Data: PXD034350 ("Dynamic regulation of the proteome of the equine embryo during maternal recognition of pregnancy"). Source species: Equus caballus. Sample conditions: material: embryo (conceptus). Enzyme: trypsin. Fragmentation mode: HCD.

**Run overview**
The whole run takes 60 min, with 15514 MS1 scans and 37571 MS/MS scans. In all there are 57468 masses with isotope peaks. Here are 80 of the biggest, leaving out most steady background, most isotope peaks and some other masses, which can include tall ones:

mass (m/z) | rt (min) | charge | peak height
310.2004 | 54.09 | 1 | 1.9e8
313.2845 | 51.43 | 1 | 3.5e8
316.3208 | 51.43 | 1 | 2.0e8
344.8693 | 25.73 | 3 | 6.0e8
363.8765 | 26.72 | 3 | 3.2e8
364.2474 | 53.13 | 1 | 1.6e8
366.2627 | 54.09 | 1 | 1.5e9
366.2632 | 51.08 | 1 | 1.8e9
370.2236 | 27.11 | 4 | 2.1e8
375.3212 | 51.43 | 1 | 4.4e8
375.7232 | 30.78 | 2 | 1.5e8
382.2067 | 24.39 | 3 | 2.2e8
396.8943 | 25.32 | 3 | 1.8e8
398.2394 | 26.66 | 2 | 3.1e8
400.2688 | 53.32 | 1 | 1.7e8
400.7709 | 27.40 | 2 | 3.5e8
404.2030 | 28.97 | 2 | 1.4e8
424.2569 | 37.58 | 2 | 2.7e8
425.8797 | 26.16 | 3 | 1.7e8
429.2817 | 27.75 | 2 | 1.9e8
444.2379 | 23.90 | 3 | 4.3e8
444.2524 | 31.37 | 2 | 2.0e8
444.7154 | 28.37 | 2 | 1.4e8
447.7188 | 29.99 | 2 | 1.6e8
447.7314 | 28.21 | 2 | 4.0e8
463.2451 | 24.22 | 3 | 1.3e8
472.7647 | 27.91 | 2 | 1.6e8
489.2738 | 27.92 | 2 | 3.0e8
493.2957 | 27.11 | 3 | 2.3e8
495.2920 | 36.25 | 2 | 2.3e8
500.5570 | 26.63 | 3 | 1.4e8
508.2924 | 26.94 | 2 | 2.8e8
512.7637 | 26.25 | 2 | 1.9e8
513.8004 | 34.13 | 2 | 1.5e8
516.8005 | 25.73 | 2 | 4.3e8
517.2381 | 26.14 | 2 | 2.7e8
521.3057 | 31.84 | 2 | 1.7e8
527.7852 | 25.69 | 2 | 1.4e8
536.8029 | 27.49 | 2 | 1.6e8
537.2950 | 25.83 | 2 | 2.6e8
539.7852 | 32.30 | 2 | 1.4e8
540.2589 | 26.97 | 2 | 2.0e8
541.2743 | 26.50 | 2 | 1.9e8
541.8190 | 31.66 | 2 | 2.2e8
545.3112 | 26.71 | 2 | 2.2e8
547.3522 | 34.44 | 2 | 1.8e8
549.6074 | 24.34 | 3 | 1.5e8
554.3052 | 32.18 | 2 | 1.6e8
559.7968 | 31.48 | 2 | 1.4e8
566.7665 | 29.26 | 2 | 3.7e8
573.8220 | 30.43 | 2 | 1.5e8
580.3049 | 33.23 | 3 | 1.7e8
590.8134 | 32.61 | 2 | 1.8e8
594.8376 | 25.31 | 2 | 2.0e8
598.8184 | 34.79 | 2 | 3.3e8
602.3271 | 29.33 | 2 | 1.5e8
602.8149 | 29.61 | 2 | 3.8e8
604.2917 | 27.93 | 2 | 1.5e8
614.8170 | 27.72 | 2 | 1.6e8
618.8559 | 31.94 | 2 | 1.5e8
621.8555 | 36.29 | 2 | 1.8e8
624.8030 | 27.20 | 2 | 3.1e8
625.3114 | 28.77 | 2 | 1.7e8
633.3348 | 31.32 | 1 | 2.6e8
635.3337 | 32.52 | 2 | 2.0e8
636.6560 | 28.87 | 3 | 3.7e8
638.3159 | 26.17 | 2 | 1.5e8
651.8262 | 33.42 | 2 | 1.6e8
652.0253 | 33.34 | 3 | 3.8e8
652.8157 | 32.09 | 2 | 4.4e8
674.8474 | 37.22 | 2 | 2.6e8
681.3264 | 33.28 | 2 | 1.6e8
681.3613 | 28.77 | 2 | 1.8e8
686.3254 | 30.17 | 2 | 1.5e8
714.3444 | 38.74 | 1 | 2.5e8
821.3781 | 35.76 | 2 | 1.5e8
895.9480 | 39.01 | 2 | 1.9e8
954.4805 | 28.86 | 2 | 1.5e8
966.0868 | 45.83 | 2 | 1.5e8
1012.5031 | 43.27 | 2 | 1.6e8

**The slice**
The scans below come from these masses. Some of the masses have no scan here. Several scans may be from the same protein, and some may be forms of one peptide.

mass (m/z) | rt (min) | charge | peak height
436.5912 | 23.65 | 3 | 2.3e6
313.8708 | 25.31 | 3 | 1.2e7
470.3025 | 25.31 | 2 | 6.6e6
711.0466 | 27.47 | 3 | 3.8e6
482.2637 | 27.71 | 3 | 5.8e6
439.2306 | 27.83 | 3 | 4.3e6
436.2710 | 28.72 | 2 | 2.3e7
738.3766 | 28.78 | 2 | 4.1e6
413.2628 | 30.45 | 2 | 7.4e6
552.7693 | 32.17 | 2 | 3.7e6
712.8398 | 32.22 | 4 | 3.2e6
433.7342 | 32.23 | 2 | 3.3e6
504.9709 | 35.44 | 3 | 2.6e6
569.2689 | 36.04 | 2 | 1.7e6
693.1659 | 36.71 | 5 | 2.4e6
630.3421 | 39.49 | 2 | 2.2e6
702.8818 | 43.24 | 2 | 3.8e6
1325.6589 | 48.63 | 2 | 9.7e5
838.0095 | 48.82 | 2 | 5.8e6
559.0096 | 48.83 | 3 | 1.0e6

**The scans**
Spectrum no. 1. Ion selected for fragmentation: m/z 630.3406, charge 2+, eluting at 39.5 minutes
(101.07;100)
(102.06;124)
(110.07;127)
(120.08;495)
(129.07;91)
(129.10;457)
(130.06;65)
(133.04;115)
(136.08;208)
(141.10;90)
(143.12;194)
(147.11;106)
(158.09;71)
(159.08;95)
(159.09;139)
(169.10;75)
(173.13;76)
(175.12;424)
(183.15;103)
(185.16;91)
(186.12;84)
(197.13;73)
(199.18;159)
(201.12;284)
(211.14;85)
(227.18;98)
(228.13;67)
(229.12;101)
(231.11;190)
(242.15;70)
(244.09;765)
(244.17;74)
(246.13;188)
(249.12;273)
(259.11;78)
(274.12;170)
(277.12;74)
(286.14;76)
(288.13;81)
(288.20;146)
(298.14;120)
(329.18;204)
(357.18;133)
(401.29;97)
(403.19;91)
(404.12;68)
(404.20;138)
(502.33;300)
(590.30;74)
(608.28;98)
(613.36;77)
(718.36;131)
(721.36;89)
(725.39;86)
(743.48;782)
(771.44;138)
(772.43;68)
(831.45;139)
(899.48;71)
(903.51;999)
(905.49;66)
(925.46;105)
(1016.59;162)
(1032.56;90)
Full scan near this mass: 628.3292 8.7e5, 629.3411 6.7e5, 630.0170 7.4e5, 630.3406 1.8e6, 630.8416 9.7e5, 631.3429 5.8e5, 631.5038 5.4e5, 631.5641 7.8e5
Peak identities: 175.12 = y(1); 288.20 = y(2); 401.29 = y(3); 502.33 = y(4); 743.48 = y(6); 903.51 = y(7); 1016.59 = y(8); 129.07 = b(2); 244.09 = b(3); 357.18 = b(4); 158.09 = y(1)-NH3; 613.36 = y(5)-NH3; 101.07 = a(2); 329.18 = a(4); 286.14 = internal GDL; 133.04 = immonium C(cam)
Ranking: {"AGDLC[Carbamidomethyl]LQTLLR": "very strong, 99%"}
Protein: Gamma-interferon-inducible lysosomal thiol reductase (IFI30, F7BN14)

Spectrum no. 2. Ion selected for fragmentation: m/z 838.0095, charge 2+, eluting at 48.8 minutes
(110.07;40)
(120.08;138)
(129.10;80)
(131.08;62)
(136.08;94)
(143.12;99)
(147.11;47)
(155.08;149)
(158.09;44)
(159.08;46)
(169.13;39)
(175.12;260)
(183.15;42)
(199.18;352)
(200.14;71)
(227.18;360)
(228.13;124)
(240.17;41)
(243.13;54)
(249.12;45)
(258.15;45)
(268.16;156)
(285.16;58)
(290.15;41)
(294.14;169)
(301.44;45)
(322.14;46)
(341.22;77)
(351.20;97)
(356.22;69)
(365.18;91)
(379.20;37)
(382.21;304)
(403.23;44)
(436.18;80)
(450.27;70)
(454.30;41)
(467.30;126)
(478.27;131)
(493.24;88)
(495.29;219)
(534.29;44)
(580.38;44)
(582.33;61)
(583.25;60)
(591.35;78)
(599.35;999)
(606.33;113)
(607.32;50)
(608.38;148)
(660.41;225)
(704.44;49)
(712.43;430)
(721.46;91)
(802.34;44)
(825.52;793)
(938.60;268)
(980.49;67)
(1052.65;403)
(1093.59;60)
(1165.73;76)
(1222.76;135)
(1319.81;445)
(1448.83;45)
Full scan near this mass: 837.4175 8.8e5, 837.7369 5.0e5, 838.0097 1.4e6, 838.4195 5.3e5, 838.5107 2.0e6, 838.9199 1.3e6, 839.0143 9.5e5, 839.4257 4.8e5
Peak identities: 175.12 = y(1); 290.15 = y(2); 403.23 = y(3); 599.35 = y(5); 712.43 = y(6); 825.52 = y(7); 938.60 = y(8); 1052.65 = y(9); 1165.73 = y(10); 1222.76 = y(11); 1319.81 = y(12); 660.41 = y(12)++; 227.18 = b(2); 356.22 = b(3); 158.09 = y(1)-NH3; 582.33 = y(5)-NH3; 199.18 = a(2); 155.08 = internal PG; 200.14 = internal LN-CO; 228.13 = internal LN; 243.13 = internal LE; 268.16 = internal PGL; 285.16 = internal GLN; 341.22 = internal LNI; 382.21 = internal PGLN; 454.30 = internal LNIL; 495.29 = internal PGLNI; 608.38 = internal PGLNIL
Ranking: {"ILEPGLNILIPVLDR": "very strong, 99%"}
Protein: Stomatin-like protein 2, mitochondrial (STOML2, F6R2L2)

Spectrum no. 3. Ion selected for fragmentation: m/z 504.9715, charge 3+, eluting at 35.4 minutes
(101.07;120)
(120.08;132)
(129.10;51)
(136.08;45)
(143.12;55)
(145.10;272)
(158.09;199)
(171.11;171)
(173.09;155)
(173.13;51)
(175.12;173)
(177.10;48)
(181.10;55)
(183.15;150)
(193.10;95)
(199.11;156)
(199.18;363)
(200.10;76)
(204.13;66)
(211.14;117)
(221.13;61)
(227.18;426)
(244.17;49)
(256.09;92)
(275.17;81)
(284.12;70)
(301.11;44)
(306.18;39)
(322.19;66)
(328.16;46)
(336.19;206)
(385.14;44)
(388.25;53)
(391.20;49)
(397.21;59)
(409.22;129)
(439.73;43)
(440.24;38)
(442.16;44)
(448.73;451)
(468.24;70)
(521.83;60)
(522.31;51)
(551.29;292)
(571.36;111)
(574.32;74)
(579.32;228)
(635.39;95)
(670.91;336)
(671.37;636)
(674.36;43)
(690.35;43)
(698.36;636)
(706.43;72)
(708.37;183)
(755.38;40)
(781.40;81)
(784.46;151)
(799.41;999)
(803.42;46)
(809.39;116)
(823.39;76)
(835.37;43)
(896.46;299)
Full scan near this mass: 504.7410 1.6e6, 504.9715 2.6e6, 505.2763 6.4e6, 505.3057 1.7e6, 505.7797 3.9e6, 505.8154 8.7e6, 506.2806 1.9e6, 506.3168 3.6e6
Peak identities: 175.12 = y(1); 521.83 = y(8)++; 571.36 = y(9)++; 635.39 = y(10)++; 670.91 = y(11)++; 706.43 = y(12)++; 173.09 = b(2); 158.09 = y(1)-NH3; 145.10 = a(2); 101.07 = immonium Q; 120.08 = immonium F
Ranking: {"TAAQVLIRFPIQR": "very strong, 99%"}
Protein: Aldo-keto reductase family 1 member B1 (AKR1B1, A0A3Q2HCD2)
Likely co-fragmented peptide: LPTFTQFR/2 at m/z 505.28, with 211.14 = b(2); 322.19 = y(2); 551.29 = y(4); 698.36 = y(5); 799.41 = y(6); 896.46 = y(7)

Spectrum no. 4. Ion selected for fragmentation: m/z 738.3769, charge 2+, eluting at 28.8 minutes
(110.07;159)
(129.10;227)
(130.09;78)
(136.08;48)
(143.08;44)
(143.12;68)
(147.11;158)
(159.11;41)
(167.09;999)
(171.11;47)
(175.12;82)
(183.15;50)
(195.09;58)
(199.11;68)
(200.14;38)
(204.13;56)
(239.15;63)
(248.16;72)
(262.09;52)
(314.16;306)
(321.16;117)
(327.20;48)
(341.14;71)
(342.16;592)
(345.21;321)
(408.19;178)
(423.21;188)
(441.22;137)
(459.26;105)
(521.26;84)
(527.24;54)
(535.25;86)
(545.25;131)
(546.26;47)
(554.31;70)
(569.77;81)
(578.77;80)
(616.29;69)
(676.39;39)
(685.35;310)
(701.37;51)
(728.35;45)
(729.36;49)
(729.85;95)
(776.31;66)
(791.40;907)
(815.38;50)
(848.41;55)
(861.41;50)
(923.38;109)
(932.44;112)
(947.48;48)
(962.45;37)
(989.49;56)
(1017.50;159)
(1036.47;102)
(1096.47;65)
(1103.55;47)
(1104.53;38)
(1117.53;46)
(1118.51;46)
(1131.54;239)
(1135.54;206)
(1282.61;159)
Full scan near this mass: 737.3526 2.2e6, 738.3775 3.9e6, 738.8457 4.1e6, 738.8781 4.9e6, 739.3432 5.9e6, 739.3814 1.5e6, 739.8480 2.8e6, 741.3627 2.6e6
Peak identities: 147.11 = y(1); 248.16 = y(2); 345.21 = y(3); 459.26 = y(4); 685.35 = y(6); 791.40 = b(6); 1017.50 = b(8); 1131.54 = b(9); 129.10 = y(1)-H2O; 130.09 = y(1)-NH3; 327.20 = y(3)-H2O; 239.15 = b(2)-NH3; 1103.55 = a(9); 341.14 = internal PEN; 136.08 = immonium Y
Ranking: {"VRYSLD[Carbamidomethyl]PENPTK": "weak, 55%", "[Carbamidomethyl]-VRYSLDPENPTK": "very weak, 5%"}
Protein: Large ribosomal subunit protein uL22 (RPL17, F7BAL2), if the peptide is right

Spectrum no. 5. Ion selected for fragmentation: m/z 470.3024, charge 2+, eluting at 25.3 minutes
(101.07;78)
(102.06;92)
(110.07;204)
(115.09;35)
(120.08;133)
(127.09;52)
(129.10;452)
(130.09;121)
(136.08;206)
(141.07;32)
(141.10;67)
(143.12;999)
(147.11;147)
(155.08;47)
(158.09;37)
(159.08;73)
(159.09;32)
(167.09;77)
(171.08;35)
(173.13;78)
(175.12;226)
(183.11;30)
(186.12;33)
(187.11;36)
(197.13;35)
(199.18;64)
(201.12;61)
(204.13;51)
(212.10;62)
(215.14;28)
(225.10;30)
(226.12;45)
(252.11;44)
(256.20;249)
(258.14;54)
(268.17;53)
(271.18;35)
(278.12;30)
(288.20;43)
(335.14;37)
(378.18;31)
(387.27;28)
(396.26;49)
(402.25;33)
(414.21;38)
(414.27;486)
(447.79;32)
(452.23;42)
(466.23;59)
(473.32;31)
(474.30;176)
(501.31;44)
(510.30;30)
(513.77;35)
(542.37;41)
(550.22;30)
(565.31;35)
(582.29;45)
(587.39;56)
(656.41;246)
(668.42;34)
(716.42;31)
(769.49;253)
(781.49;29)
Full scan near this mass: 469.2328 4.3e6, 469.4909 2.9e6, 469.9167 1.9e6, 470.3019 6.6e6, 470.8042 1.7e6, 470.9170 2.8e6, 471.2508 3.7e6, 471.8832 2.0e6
Peak identities: 147.11 = y(1); 414.27 = y(4); 542.37 = y(5); 656.41 = y(6); 769.49 = y(7); 129.10 = y(1)-H2O; 130.09 = y(1)-NH3; 396.26 = y(4)-H2O; 143.12 = a(1); 256.20 = a(2); 127.09 = internal PG-CO; 155.08 = internal PG; 268.17 = internal PGL
Ranking: {"[Carbamidomethyl]-ILNKPGLK": "strong, 85%"}
Protein: Aldo-keto reductase family 1 member B1 (AKR1B1, A0A3Q2HCD2) (or a close relative)

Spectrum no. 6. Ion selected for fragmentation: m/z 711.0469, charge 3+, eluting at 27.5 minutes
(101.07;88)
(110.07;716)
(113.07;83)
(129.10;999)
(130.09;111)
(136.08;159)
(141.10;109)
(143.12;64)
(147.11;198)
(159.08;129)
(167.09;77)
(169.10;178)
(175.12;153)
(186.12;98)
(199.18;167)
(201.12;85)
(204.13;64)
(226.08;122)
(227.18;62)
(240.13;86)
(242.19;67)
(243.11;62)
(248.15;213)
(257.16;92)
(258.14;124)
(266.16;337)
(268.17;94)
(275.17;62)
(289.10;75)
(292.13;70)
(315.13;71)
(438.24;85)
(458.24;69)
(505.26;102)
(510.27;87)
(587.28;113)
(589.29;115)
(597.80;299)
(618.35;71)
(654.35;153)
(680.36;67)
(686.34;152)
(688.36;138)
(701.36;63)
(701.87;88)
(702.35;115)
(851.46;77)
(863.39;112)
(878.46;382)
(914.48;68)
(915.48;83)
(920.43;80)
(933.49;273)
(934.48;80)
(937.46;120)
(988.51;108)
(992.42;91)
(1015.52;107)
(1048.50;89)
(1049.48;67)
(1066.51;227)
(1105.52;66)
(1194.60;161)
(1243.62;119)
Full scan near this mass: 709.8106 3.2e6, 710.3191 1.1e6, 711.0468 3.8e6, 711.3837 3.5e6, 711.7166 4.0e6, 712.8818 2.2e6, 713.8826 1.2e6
Peak identities: 147.11 = y(1); 505.26 = y(4); 618.35 = y(5); 878.46 = y(7); 1015.52 = y(8); 1243.62 = y(10); 933.49 = y(16)++; 266.16 = b(2); 129.10 = y(1)-H2O; 130.09 = y(1)-NH3; 258.14 = y(2)-H2O; 248.15 = b(2)-H2O; 268.17 = internal PAV; 510.27 = internal PAVNQ; 101.07 = immonium Q; 110.07 = immonium H; 136.08 = immonium Y
Ranking: {"HKPAVNQIEVHPYLTQEK": "strong, 85%"}
Protein: Aldo-keto reductase family 1 member B1 (AKR1B1, A0A3Q2HCD2)

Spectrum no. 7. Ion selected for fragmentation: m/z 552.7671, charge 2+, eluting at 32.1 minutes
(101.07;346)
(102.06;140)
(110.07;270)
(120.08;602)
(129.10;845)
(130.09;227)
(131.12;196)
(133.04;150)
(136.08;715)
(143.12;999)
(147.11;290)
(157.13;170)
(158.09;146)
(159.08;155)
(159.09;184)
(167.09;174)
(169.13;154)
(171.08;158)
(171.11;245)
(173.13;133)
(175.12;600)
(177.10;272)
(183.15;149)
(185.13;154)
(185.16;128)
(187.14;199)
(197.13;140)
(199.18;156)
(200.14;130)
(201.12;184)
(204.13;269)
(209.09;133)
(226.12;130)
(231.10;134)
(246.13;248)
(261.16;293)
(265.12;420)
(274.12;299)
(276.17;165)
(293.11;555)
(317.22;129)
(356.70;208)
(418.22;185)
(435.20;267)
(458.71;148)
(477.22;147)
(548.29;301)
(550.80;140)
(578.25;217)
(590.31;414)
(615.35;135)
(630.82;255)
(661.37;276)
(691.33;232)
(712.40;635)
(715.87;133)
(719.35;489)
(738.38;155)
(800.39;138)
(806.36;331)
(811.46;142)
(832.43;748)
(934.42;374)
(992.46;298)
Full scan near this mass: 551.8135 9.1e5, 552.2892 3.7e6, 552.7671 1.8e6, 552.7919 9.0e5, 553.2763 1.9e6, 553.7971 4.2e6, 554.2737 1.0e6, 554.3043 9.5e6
Peak identities: 175.12 = y(1); 418.22 = y(3); 578.25 = y(4); 691.33 = y(5); 806.36 = y(6); 934.42 = y(7); 171.11 = b(2); 158.09 = y(1)-NH3; 458.71 = y(7)-H2O++; 143.12 = a(2); 101.07 = immonium Q; 133.04 = immonium C(cam); 159.09 = immonium W
Ranking: {"AVQDLC[Carbamidomethyl]GWR": "strong, 90%"}
Protein: Protein RCC2 (RCC2, A0A3Q2GWN1)

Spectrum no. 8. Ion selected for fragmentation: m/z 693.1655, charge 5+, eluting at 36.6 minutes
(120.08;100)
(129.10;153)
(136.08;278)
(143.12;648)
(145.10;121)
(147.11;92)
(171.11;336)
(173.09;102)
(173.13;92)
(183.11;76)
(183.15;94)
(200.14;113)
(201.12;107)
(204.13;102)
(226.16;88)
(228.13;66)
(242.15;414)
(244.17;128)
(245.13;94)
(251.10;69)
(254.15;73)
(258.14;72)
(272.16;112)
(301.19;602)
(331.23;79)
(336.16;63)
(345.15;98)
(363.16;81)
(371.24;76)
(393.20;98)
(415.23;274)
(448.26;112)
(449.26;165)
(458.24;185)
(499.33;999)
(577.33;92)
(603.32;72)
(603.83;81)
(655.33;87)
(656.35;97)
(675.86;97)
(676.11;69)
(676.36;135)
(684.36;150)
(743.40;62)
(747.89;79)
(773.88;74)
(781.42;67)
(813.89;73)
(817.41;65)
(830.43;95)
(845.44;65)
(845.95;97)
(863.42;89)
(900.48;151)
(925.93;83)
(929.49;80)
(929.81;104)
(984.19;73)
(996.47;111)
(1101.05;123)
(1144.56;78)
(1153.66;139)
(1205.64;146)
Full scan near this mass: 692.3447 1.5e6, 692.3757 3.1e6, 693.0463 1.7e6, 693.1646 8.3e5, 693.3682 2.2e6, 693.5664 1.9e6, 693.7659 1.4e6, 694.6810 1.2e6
Peak identities: 147.11 = y(1); 499.33 = y(4); 743.40 = y(6); 1153.66 = y(10); 577.33 = y(10)++; 747.89 = y(13)++; 830.43 = y(22)+++; 900.48 = y(24)+++; 929.49 = y(25)+++; 171.11 = b(2); 242.15 = b(3); 676.36 = b(7); 129.10 = y(1)-H2O; 143.12 = a(2); 254.15 = internal AVT-H2O; 258.14 = internal LGS; 272.16 = internal AVT; 336.16 = internal TAY; 655.33 = internal PSLLED; 136.08 = immonium Y
Ranking: {"GIAVTAYSPLGSPDRPWAKPEDPSLLEDPRVK": "strong, 90%"}
Protein: Aldo-keto reductase family 1 member B1 (AKR1B1, A0A3Q2HCD2)

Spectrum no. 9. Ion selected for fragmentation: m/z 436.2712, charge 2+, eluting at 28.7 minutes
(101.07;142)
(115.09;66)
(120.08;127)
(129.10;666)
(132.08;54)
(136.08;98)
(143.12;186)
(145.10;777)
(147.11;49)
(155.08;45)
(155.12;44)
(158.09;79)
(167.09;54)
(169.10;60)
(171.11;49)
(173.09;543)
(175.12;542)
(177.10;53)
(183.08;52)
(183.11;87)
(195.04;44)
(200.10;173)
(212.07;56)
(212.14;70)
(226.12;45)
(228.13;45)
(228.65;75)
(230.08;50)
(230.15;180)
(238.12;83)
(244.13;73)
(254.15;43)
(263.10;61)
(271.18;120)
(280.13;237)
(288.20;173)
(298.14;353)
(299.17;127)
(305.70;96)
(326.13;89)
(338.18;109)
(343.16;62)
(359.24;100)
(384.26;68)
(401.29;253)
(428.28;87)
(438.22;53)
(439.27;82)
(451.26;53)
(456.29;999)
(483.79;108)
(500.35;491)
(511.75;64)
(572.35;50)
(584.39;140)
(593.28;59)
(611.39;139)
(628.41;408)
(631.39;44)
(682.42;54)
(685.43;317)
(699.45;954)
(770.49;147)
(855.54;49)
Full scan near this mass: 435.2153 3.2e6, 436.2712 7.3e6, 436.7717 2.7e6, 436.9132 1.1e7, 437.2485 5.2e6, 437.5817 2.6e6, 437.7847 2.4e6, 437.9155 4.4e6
Peak identities: 175.12 = y(1); 288.20 = y(2); 401.29 = y(3); 500.35 = y(4); 628.41 = y(5); 699.45 = y(6); 770.49 = y(7); 173.09 = b(2); 244.13 = b(3); 158.09 = y(1)-NH3; 271.18 = y(2)-NH3; 384.26 = y(3)-NH3; 611.39 = y(5)-NH3; 682.42 = y(6)-NH3; 155.08 = b(2)-H2O; 226.12 = b(3)-H2O; 145.10 = a(2); 200.10 = internal AQ; 228.13 = internal QV; 299.17 = internal AQV; 101.07 = immonium Q
Ranking: {"TAAQVLIR": "very strong, 99%"}
Protein: Aldo-keto reductase family 1 member B1 (AKR1B1, A0A3Q2HCD2)

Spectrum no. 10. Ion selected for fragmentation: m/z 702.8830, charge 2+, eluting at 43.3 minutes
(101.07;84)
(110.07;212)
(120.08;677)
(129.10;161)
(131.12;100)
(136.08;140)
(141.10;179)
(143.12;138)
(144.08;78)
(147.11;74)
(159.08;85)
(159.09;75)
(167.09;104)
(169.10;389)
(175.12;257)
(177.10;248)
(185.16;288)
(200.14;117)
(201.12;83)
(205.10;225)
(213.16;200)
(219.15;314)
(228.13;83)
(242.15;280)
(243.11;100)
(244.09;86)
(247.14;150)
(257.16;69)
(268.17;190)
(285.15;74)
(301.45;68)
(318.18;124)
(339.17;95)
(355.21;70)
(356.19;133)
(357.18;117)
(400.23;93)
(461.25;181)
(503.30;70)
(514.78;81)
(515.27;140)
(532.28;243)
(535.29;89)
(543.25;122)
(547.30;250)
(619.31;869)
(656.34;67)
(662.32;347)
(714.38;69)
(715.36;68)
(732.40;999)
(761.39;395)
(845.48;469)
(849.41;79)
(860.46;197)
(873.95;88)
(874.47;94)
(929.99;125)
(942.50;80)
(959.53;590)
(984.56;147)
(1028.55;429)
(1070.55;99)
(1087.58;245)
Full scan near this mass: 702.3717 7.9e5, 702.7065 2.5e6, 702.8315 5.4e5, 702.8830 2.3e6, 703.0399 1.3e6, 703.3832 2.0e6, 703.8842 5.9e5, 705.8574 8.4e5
Peak identities: 175.12 = y(1); 461.25 = y(4); 532.28 = y(5); 619.31 = y(6); 732.40 = y(7); 845.48 = y(8); 959.53 = y(9); 1087.58 = y(10); 205.10 = b(2); 318.18 = b(3); 714.38 = y(7)-H2O; 942.50 = y(9)-NH3; 1070.55 = y(10)-NH3; 535.29 = y(10)-H2O++; 543.25 = b(5)-NH3; 656.34 = b(6)-NH3; 177.10 = a(2); 159.08 = internal SA; 200.14 = internal NL-CO; 201.12 = internal LS; 228.13 = internal NL; 242.15 = internal LQ; 243.11 = internal QN; 356.19 = internal LQN; 101.07 = immonium Q; 120.08 = immonium F
Ranking: {"GFLQNLLSASQAR": "very strong, 99%"}
Protein: Fumarylacetoacetase (FAH, A0A9L0TTK0)

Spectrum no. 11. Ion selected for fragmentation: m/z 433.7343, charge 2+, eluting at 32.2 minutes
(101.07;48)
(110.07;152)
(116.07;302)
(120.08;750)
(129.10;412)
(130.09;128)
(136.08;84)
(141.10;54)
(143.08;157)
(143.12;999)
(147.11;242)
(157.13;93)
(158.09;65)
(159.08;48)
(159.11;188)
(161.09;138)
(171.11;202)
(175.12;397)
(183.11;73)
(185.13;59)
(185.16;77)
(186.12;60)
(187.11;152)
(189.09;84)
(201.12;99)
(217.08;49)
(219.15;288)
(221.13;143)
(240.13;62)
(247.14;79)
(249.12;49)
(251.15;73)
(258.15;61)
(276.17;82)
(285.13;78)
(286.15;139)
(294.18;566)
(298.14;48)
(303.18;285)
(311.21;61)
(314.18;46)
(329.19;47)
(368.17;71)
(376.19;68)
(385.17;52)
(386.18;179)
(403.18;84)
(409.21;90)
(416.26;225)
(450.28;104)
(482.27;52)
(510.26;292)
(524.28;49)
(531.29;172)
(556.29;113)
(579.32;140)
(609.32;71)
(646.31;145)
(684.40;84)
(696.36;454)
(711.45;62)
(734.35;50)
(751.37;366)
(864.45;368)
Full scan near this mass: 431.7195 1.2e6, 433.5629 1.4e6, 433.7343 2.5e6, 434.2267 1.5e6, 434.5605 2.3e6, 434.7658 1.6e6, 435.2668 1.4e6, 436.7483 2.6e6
Peak identities: 147.11 = y(1); 294.18 = y(2); 409.21 = y(3); 510.26 = y(4); 609.32 = y(5); 696.36 = y(6); 171.11 = b(2); 258.15 = b(3); 129.10 = y(1)-H2O; 130.09 = y(1)-NH3; 276.17 = y(2)-H2O; 240.13 = b(3)-H2O; 143.12 = a(2); 403.18 = internal SVTD; 120.08 = immonium F
Ranking: {"GLSVTDFK": "very strong, 99%"}
Protein: Aminoacyl tRNA synthase complex-interacting multifunctional protein 2 (AIMP2, F7D5D9)
Likely co-fragmented peptide: TFHLGVDDIQR/3 at m/z 434.23, with 175.12 = y(1); 249.12 = b(2); 303.18 = y(2); 386.18 = b(3); 416.26 = y(3); 531.29 = y(4); 556.29 = b(5); 646.31 = y(5)

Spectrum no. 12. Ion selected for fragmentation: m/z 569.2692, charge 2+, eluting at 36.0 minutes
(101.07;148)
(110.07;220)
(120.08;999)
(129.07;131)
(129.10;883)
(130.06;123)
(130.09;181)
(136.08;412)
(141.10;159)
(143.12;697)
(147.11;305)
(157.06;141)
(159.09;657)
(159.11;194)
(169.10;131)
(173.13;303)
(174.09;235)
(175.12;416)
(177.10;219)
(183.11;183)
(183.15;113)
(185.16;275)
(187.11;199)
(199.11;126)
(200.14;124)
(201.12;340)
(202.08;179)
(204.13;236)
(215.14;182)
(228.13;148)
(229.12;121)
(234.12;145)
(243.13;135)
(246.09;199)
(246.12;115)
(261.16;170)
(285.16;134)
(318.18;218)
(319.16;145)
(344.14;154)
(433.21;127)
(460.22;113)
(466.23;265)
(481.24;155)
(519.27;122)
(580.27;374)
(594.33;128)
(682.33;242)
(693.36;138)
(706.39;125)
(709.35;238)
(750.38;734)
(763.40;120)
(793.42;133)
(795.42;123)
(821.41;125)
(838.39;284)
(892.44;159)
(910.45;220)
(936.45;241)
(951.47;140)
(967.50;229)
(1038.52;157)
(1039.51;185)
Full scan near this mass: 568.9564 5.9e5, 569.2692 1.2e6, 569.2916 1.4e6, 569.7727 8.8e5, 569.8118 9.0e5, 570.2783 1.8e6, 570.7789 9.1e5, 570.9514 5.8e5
Peak identities: 147.11 = y(1); 319.16 = y(3); 466.23 = y(4); 580.27 = y(5); 693.36 = y(6); 750.38 = y(7); 936.45 = y(8); 202.08 = b(2); 129.10 = y(1)-H2O; 130.09 = y(1)-NH3; 460.22 = y(8)-NH3++; 174.09 = a(2); 285.16 = internal GIN; 120.08 = immonium F; 159.09 = immonium W
Ranking: {"NSWGINFGDK": "very strong, 99%"}
Protein: Cathepsin S (CTSS, F6VUW2)

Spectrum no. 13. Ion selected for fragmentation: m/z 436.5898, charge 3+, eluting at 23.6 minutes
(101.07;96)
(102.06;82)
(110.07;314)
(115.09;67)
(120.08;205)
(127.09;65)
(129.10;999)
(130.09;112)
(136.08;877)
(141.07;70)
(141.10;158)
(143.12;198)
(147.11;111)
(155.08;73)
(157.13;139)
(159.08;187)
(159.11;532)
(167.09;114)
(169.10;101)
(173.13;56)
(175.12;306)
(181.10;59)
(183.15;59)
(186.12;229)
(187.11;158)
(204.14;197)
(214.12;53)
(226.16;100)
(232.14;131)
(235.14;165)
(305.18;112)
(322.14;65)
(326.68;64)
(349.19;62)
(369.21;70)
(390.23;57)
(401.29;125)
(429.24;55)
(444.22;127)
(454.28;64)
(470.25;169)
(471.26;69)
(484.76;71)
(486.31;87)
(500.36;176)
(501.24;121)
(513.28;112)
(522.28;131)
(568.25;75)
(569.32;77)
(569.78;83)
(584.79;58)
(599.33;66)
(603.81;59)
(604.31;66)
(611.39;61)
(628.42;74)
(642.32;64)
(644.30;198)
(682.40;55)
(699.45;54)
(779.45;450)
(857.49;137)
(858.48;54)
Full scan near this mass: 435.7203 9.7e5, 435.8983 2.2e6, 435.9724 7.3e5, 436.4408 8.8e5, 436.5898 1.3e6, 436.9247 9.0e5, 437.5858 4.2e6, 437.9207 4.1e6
Peak identities: 175.12 = y(1); 401.29 = y(3); 500.36 = y(4); 628.42 = y(5); 699.45 = y(6); 611.39 = y(5)-NH3; 167.09 = a(1); 101.07 = immonium Q; 110.07 = immonium H
Ranking: {"H[Carbamidomethyl]NKTAAQVLIR": "very weak, 25%", "[Carbamidomethyl]-HNKTAAQVLIR": "very weak, 10%"}
Protein: Aldo-keto reductase family 1 member B1 (AKR1B1, A0A3Q2HCD2), if the peptide is right

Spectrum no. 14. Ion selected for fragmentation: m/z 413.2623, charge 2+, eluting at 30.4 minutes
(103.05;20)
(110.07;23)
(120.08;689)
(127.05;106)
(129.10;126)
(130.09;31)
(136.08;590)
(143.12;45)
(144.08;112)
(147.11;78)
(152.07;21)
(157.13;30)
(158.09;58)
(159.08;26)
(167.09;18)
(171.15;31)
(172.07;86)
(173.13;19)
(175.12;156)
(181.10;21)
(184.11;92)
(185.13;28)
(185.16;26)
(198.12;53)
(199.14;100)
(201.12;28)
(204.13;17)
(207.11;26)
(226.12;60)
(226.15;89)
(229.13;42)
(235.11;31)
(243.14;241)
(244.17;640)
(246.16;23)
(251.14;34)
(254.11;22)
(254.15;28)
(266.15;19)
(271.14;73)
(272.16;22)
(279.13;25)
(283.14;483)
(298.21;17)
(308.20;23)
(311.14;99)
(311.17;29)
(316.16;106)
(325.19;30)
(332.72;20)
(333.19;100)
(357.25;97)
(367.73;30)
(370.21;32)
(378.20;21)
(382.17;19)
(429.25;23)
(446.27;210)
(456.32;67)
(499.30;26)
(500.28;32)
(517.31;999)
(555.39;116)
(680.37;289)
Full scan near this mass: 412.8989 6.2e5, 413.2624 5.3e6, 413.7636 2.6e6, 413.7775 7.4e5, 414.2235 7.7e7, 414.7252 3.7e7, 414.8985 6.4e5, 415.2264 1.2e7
Peak identities: 147.11 = y(1); 244.17 = y(2); 357.25 = y(3); 456.32 = y(4); 555.39 = y(5); 172.07 = b(1); 271.14 = b(2); 370.21 = b(3); 129.10 = y(1)-H2O; 130.09 = y(1)-NH3; 226.15 = y(2)-H2O; 254.11 = b(2)-NH3; 144.08 = a(1); 243.14 = a(2); 298.21 = internal VVV
Ranking: {"[Carbamidomethyl]-NVVVIPK": "strong, 90%"}
Protein: Aldo-keto reductase family 1 member B1 (AKR1B1, A0A3Q2HCD2)

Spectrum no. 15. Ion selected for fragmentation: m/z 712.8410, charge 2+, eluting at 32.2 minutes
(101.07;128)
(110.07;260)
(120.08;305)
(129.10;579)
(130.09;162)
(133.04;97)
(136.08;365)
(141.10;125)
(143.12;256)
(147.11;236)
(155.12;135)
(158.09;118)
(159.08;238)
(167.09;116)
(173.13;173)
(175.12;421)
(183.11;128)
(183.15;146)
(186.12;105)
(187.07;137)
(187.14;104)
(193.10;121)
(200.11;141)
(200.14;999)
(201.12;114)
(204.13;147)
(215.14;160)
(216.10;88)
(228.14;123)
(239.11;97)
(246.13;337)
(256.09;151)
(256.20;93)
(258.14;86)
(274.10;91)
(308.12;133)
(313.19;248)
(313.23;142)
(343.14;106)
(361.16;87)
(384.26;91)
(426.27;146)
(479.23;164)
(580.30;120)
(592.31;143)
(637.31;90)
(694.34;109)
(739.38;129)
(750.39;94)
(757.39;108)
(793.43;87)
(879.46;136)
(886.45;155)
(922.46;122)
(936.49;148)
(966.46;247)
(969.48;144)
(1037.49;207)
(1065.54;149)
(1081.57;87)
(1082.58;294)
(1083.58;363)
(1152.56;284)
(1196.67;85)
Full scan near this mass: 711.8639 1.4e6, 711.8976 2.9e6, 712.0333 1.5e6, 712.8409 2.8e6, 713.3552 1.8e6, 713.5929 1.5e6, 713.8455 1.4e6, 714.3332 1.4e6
Peak identities: 147.11 = y(1); 922.46 = y(7); 1037.49 = y(8); 187.07 = b(2); 274.10 = b(3); 129.10 = y(1)-H2O; 130.09 = y(1)-NH3; 256.09 = b(3)-H2O; 159.08 = a(2); 120.08 = immonium F
Ranking: {"DASLDEEFDRVK selected as M+1": "strong, 90%"}
Protein: Stomatin-like protein 2, mitochondrial (STOML2, F6R2L2)

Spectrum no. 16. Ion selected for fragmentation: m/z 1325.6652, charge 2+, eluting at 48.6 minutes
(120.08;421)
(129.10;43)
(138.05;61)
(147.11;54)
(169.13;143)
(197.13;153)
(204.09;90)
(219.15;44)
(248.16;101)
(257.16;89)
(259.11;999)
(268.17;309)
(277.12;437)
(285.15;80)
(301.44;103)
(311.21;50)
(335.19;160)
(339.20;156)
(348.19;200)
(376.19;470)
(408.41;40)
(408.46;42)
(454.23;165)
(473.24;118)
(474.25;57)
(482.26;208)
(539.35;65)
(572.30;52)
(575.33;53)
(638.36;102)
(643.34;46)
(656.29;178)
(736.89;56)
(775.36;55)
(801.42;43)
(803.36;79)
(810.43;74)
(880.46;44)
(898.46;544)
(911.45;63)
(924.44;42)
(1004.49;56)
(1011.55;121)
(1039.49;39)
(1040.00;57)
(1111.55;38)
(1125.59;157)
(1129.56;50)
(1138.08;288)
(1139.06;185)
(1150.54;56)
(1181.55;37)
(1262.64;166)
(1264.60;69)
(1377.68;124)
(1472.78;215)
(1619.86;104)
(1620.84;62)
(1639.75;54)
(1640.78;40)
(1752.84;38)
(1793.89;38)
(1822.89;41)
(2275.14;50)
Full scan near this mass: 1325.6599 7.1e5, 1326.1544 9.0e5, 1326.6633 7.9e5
Peak identities: 147.11 = y(1); 248.16 = y(2); 335.19 = y(3); 482.26 = y(4); 638.36 = y(6); 801.42 = y(7); 898.46 = y(8); 1011.55 = y(9); 1125.59 = y(10); 1262.64 = y(11); 1472.78 = y(13); 736.89 = y(13)++; 1619.86 = y(14); 810.43 = y(14)++; 911.45 = y(16)++; 1004.49 = y(18)++; 1040.00 = y(19)++; 2275.14 = y(21); 1138.08 = y(21)++; 277.12 = b(2); 376.19 = b(3); 473.24 = b(4); 572.30 = b(5); 643.34 = b(6); 1639.75 = b(15); 1752.84 = b(16); 129.10 = y(1)-H2O; 880.46 = y(8)-H2O; 1129.56 = y(21)-NH3++; 259.11 = b(2)-H2O; 348.19 = a(3); 169.13 = internal VP-CO; 197.13 = internal VP; 268.17 = internal PVA; 339.20 = internal PVAA; 454.23 = internal PVAAD; 575.33 = internal PIHNL; 120.08 = immonium F
Ranking: {"[Acetyl]-SFVPVAADSDFPIHNLPYGVFSTK": "very strong, 99%"}
Protein: Fumarylacetoacetase (FAH, A0A9L0TTK0)

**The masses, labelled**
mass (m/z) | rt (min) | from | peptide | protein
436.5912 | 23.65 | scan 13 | H[Carbamidomethyl]NKTAAQVLIR (only a guess) | AKR1B1, if the peptide is right
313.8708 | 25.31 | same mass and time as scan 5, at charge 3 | [Carbamidomethyl]-ILNKPGLK | AKR1B1 (or a close relative)
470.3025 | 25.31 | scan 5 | [Carbamidomethyl]-ILNKPGLK | AKR1B1 (or a close relative)
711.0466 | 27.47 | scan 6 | HKPAVNQIEVHPYLTQEK | AKR1B1
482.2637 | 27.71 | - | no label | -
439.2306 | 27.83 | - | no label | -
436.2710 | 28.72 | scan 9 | TAAQVLIR | AKR1B1
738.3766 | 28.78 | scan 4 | VRYSLD[Carbamidomethyl]PENPTK (uncertain) | RPL17, if the peptide is right
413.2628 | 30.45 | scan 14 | [Carbamidomethyl]-NVVVIPK | AKR1B1
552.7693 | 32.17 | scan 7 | AVQDLC[Carbamidomethyl]GWR | RCC2
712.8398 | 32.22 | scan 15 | DASLDEEFDRVK selected as M+1 | STOML2
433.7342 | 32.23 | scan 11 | GLSVTDFK | AIMP2
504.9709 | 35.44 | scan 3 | TAAQVLIRFPIQR | AKR1B1
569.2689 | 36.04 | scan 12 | NSWGINFGDK | CTSS
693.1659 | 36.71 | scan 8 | GIAVTAYSPLGSPDRPWAKPEDPSLLEDPRVK | AKR1B1
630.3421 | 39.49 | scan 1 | AGDLC[Carbamidomethyl]LQTLLR | IFI30
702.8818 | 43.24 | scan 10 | GFLQNLLSASQAR | FAH
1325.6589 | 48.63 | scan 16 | [Acetyl]-SFVPVAADSDFPIHNLPYGVFSTK | FAH
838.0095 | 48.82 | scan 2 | ILEPGLNILIPVLDR | STOML2
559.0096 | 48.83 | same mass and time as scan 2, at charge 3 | ILEPGLNILIPVLDR | STOML2

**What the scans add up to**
- Scans 2 and 15: 2 peptides of Stomatin-like protein 2, mitochondrial (STOML2, F6R2L2). These scans cover residues 58-72 and 343-354 of its 356 residues.
- Scans 3, 5, 6, 8, 9 and 14: 6 peptides of Aldo-keto reductase family 1 member B1 (AKR1B1, A0A3Q2HCD2). These scans cover residues 203-228, 237-268 and 277-296 of its 336 residues. 1 of the peptides could also come from a close relative. Scan 13 may belong here too.
- Scans 10 and 16: 2 peptides of Fumarylacetoacetase (FAH, A0A9L0TTK0). These scans cover residues 2-25 and 83-95 of its 419 residues.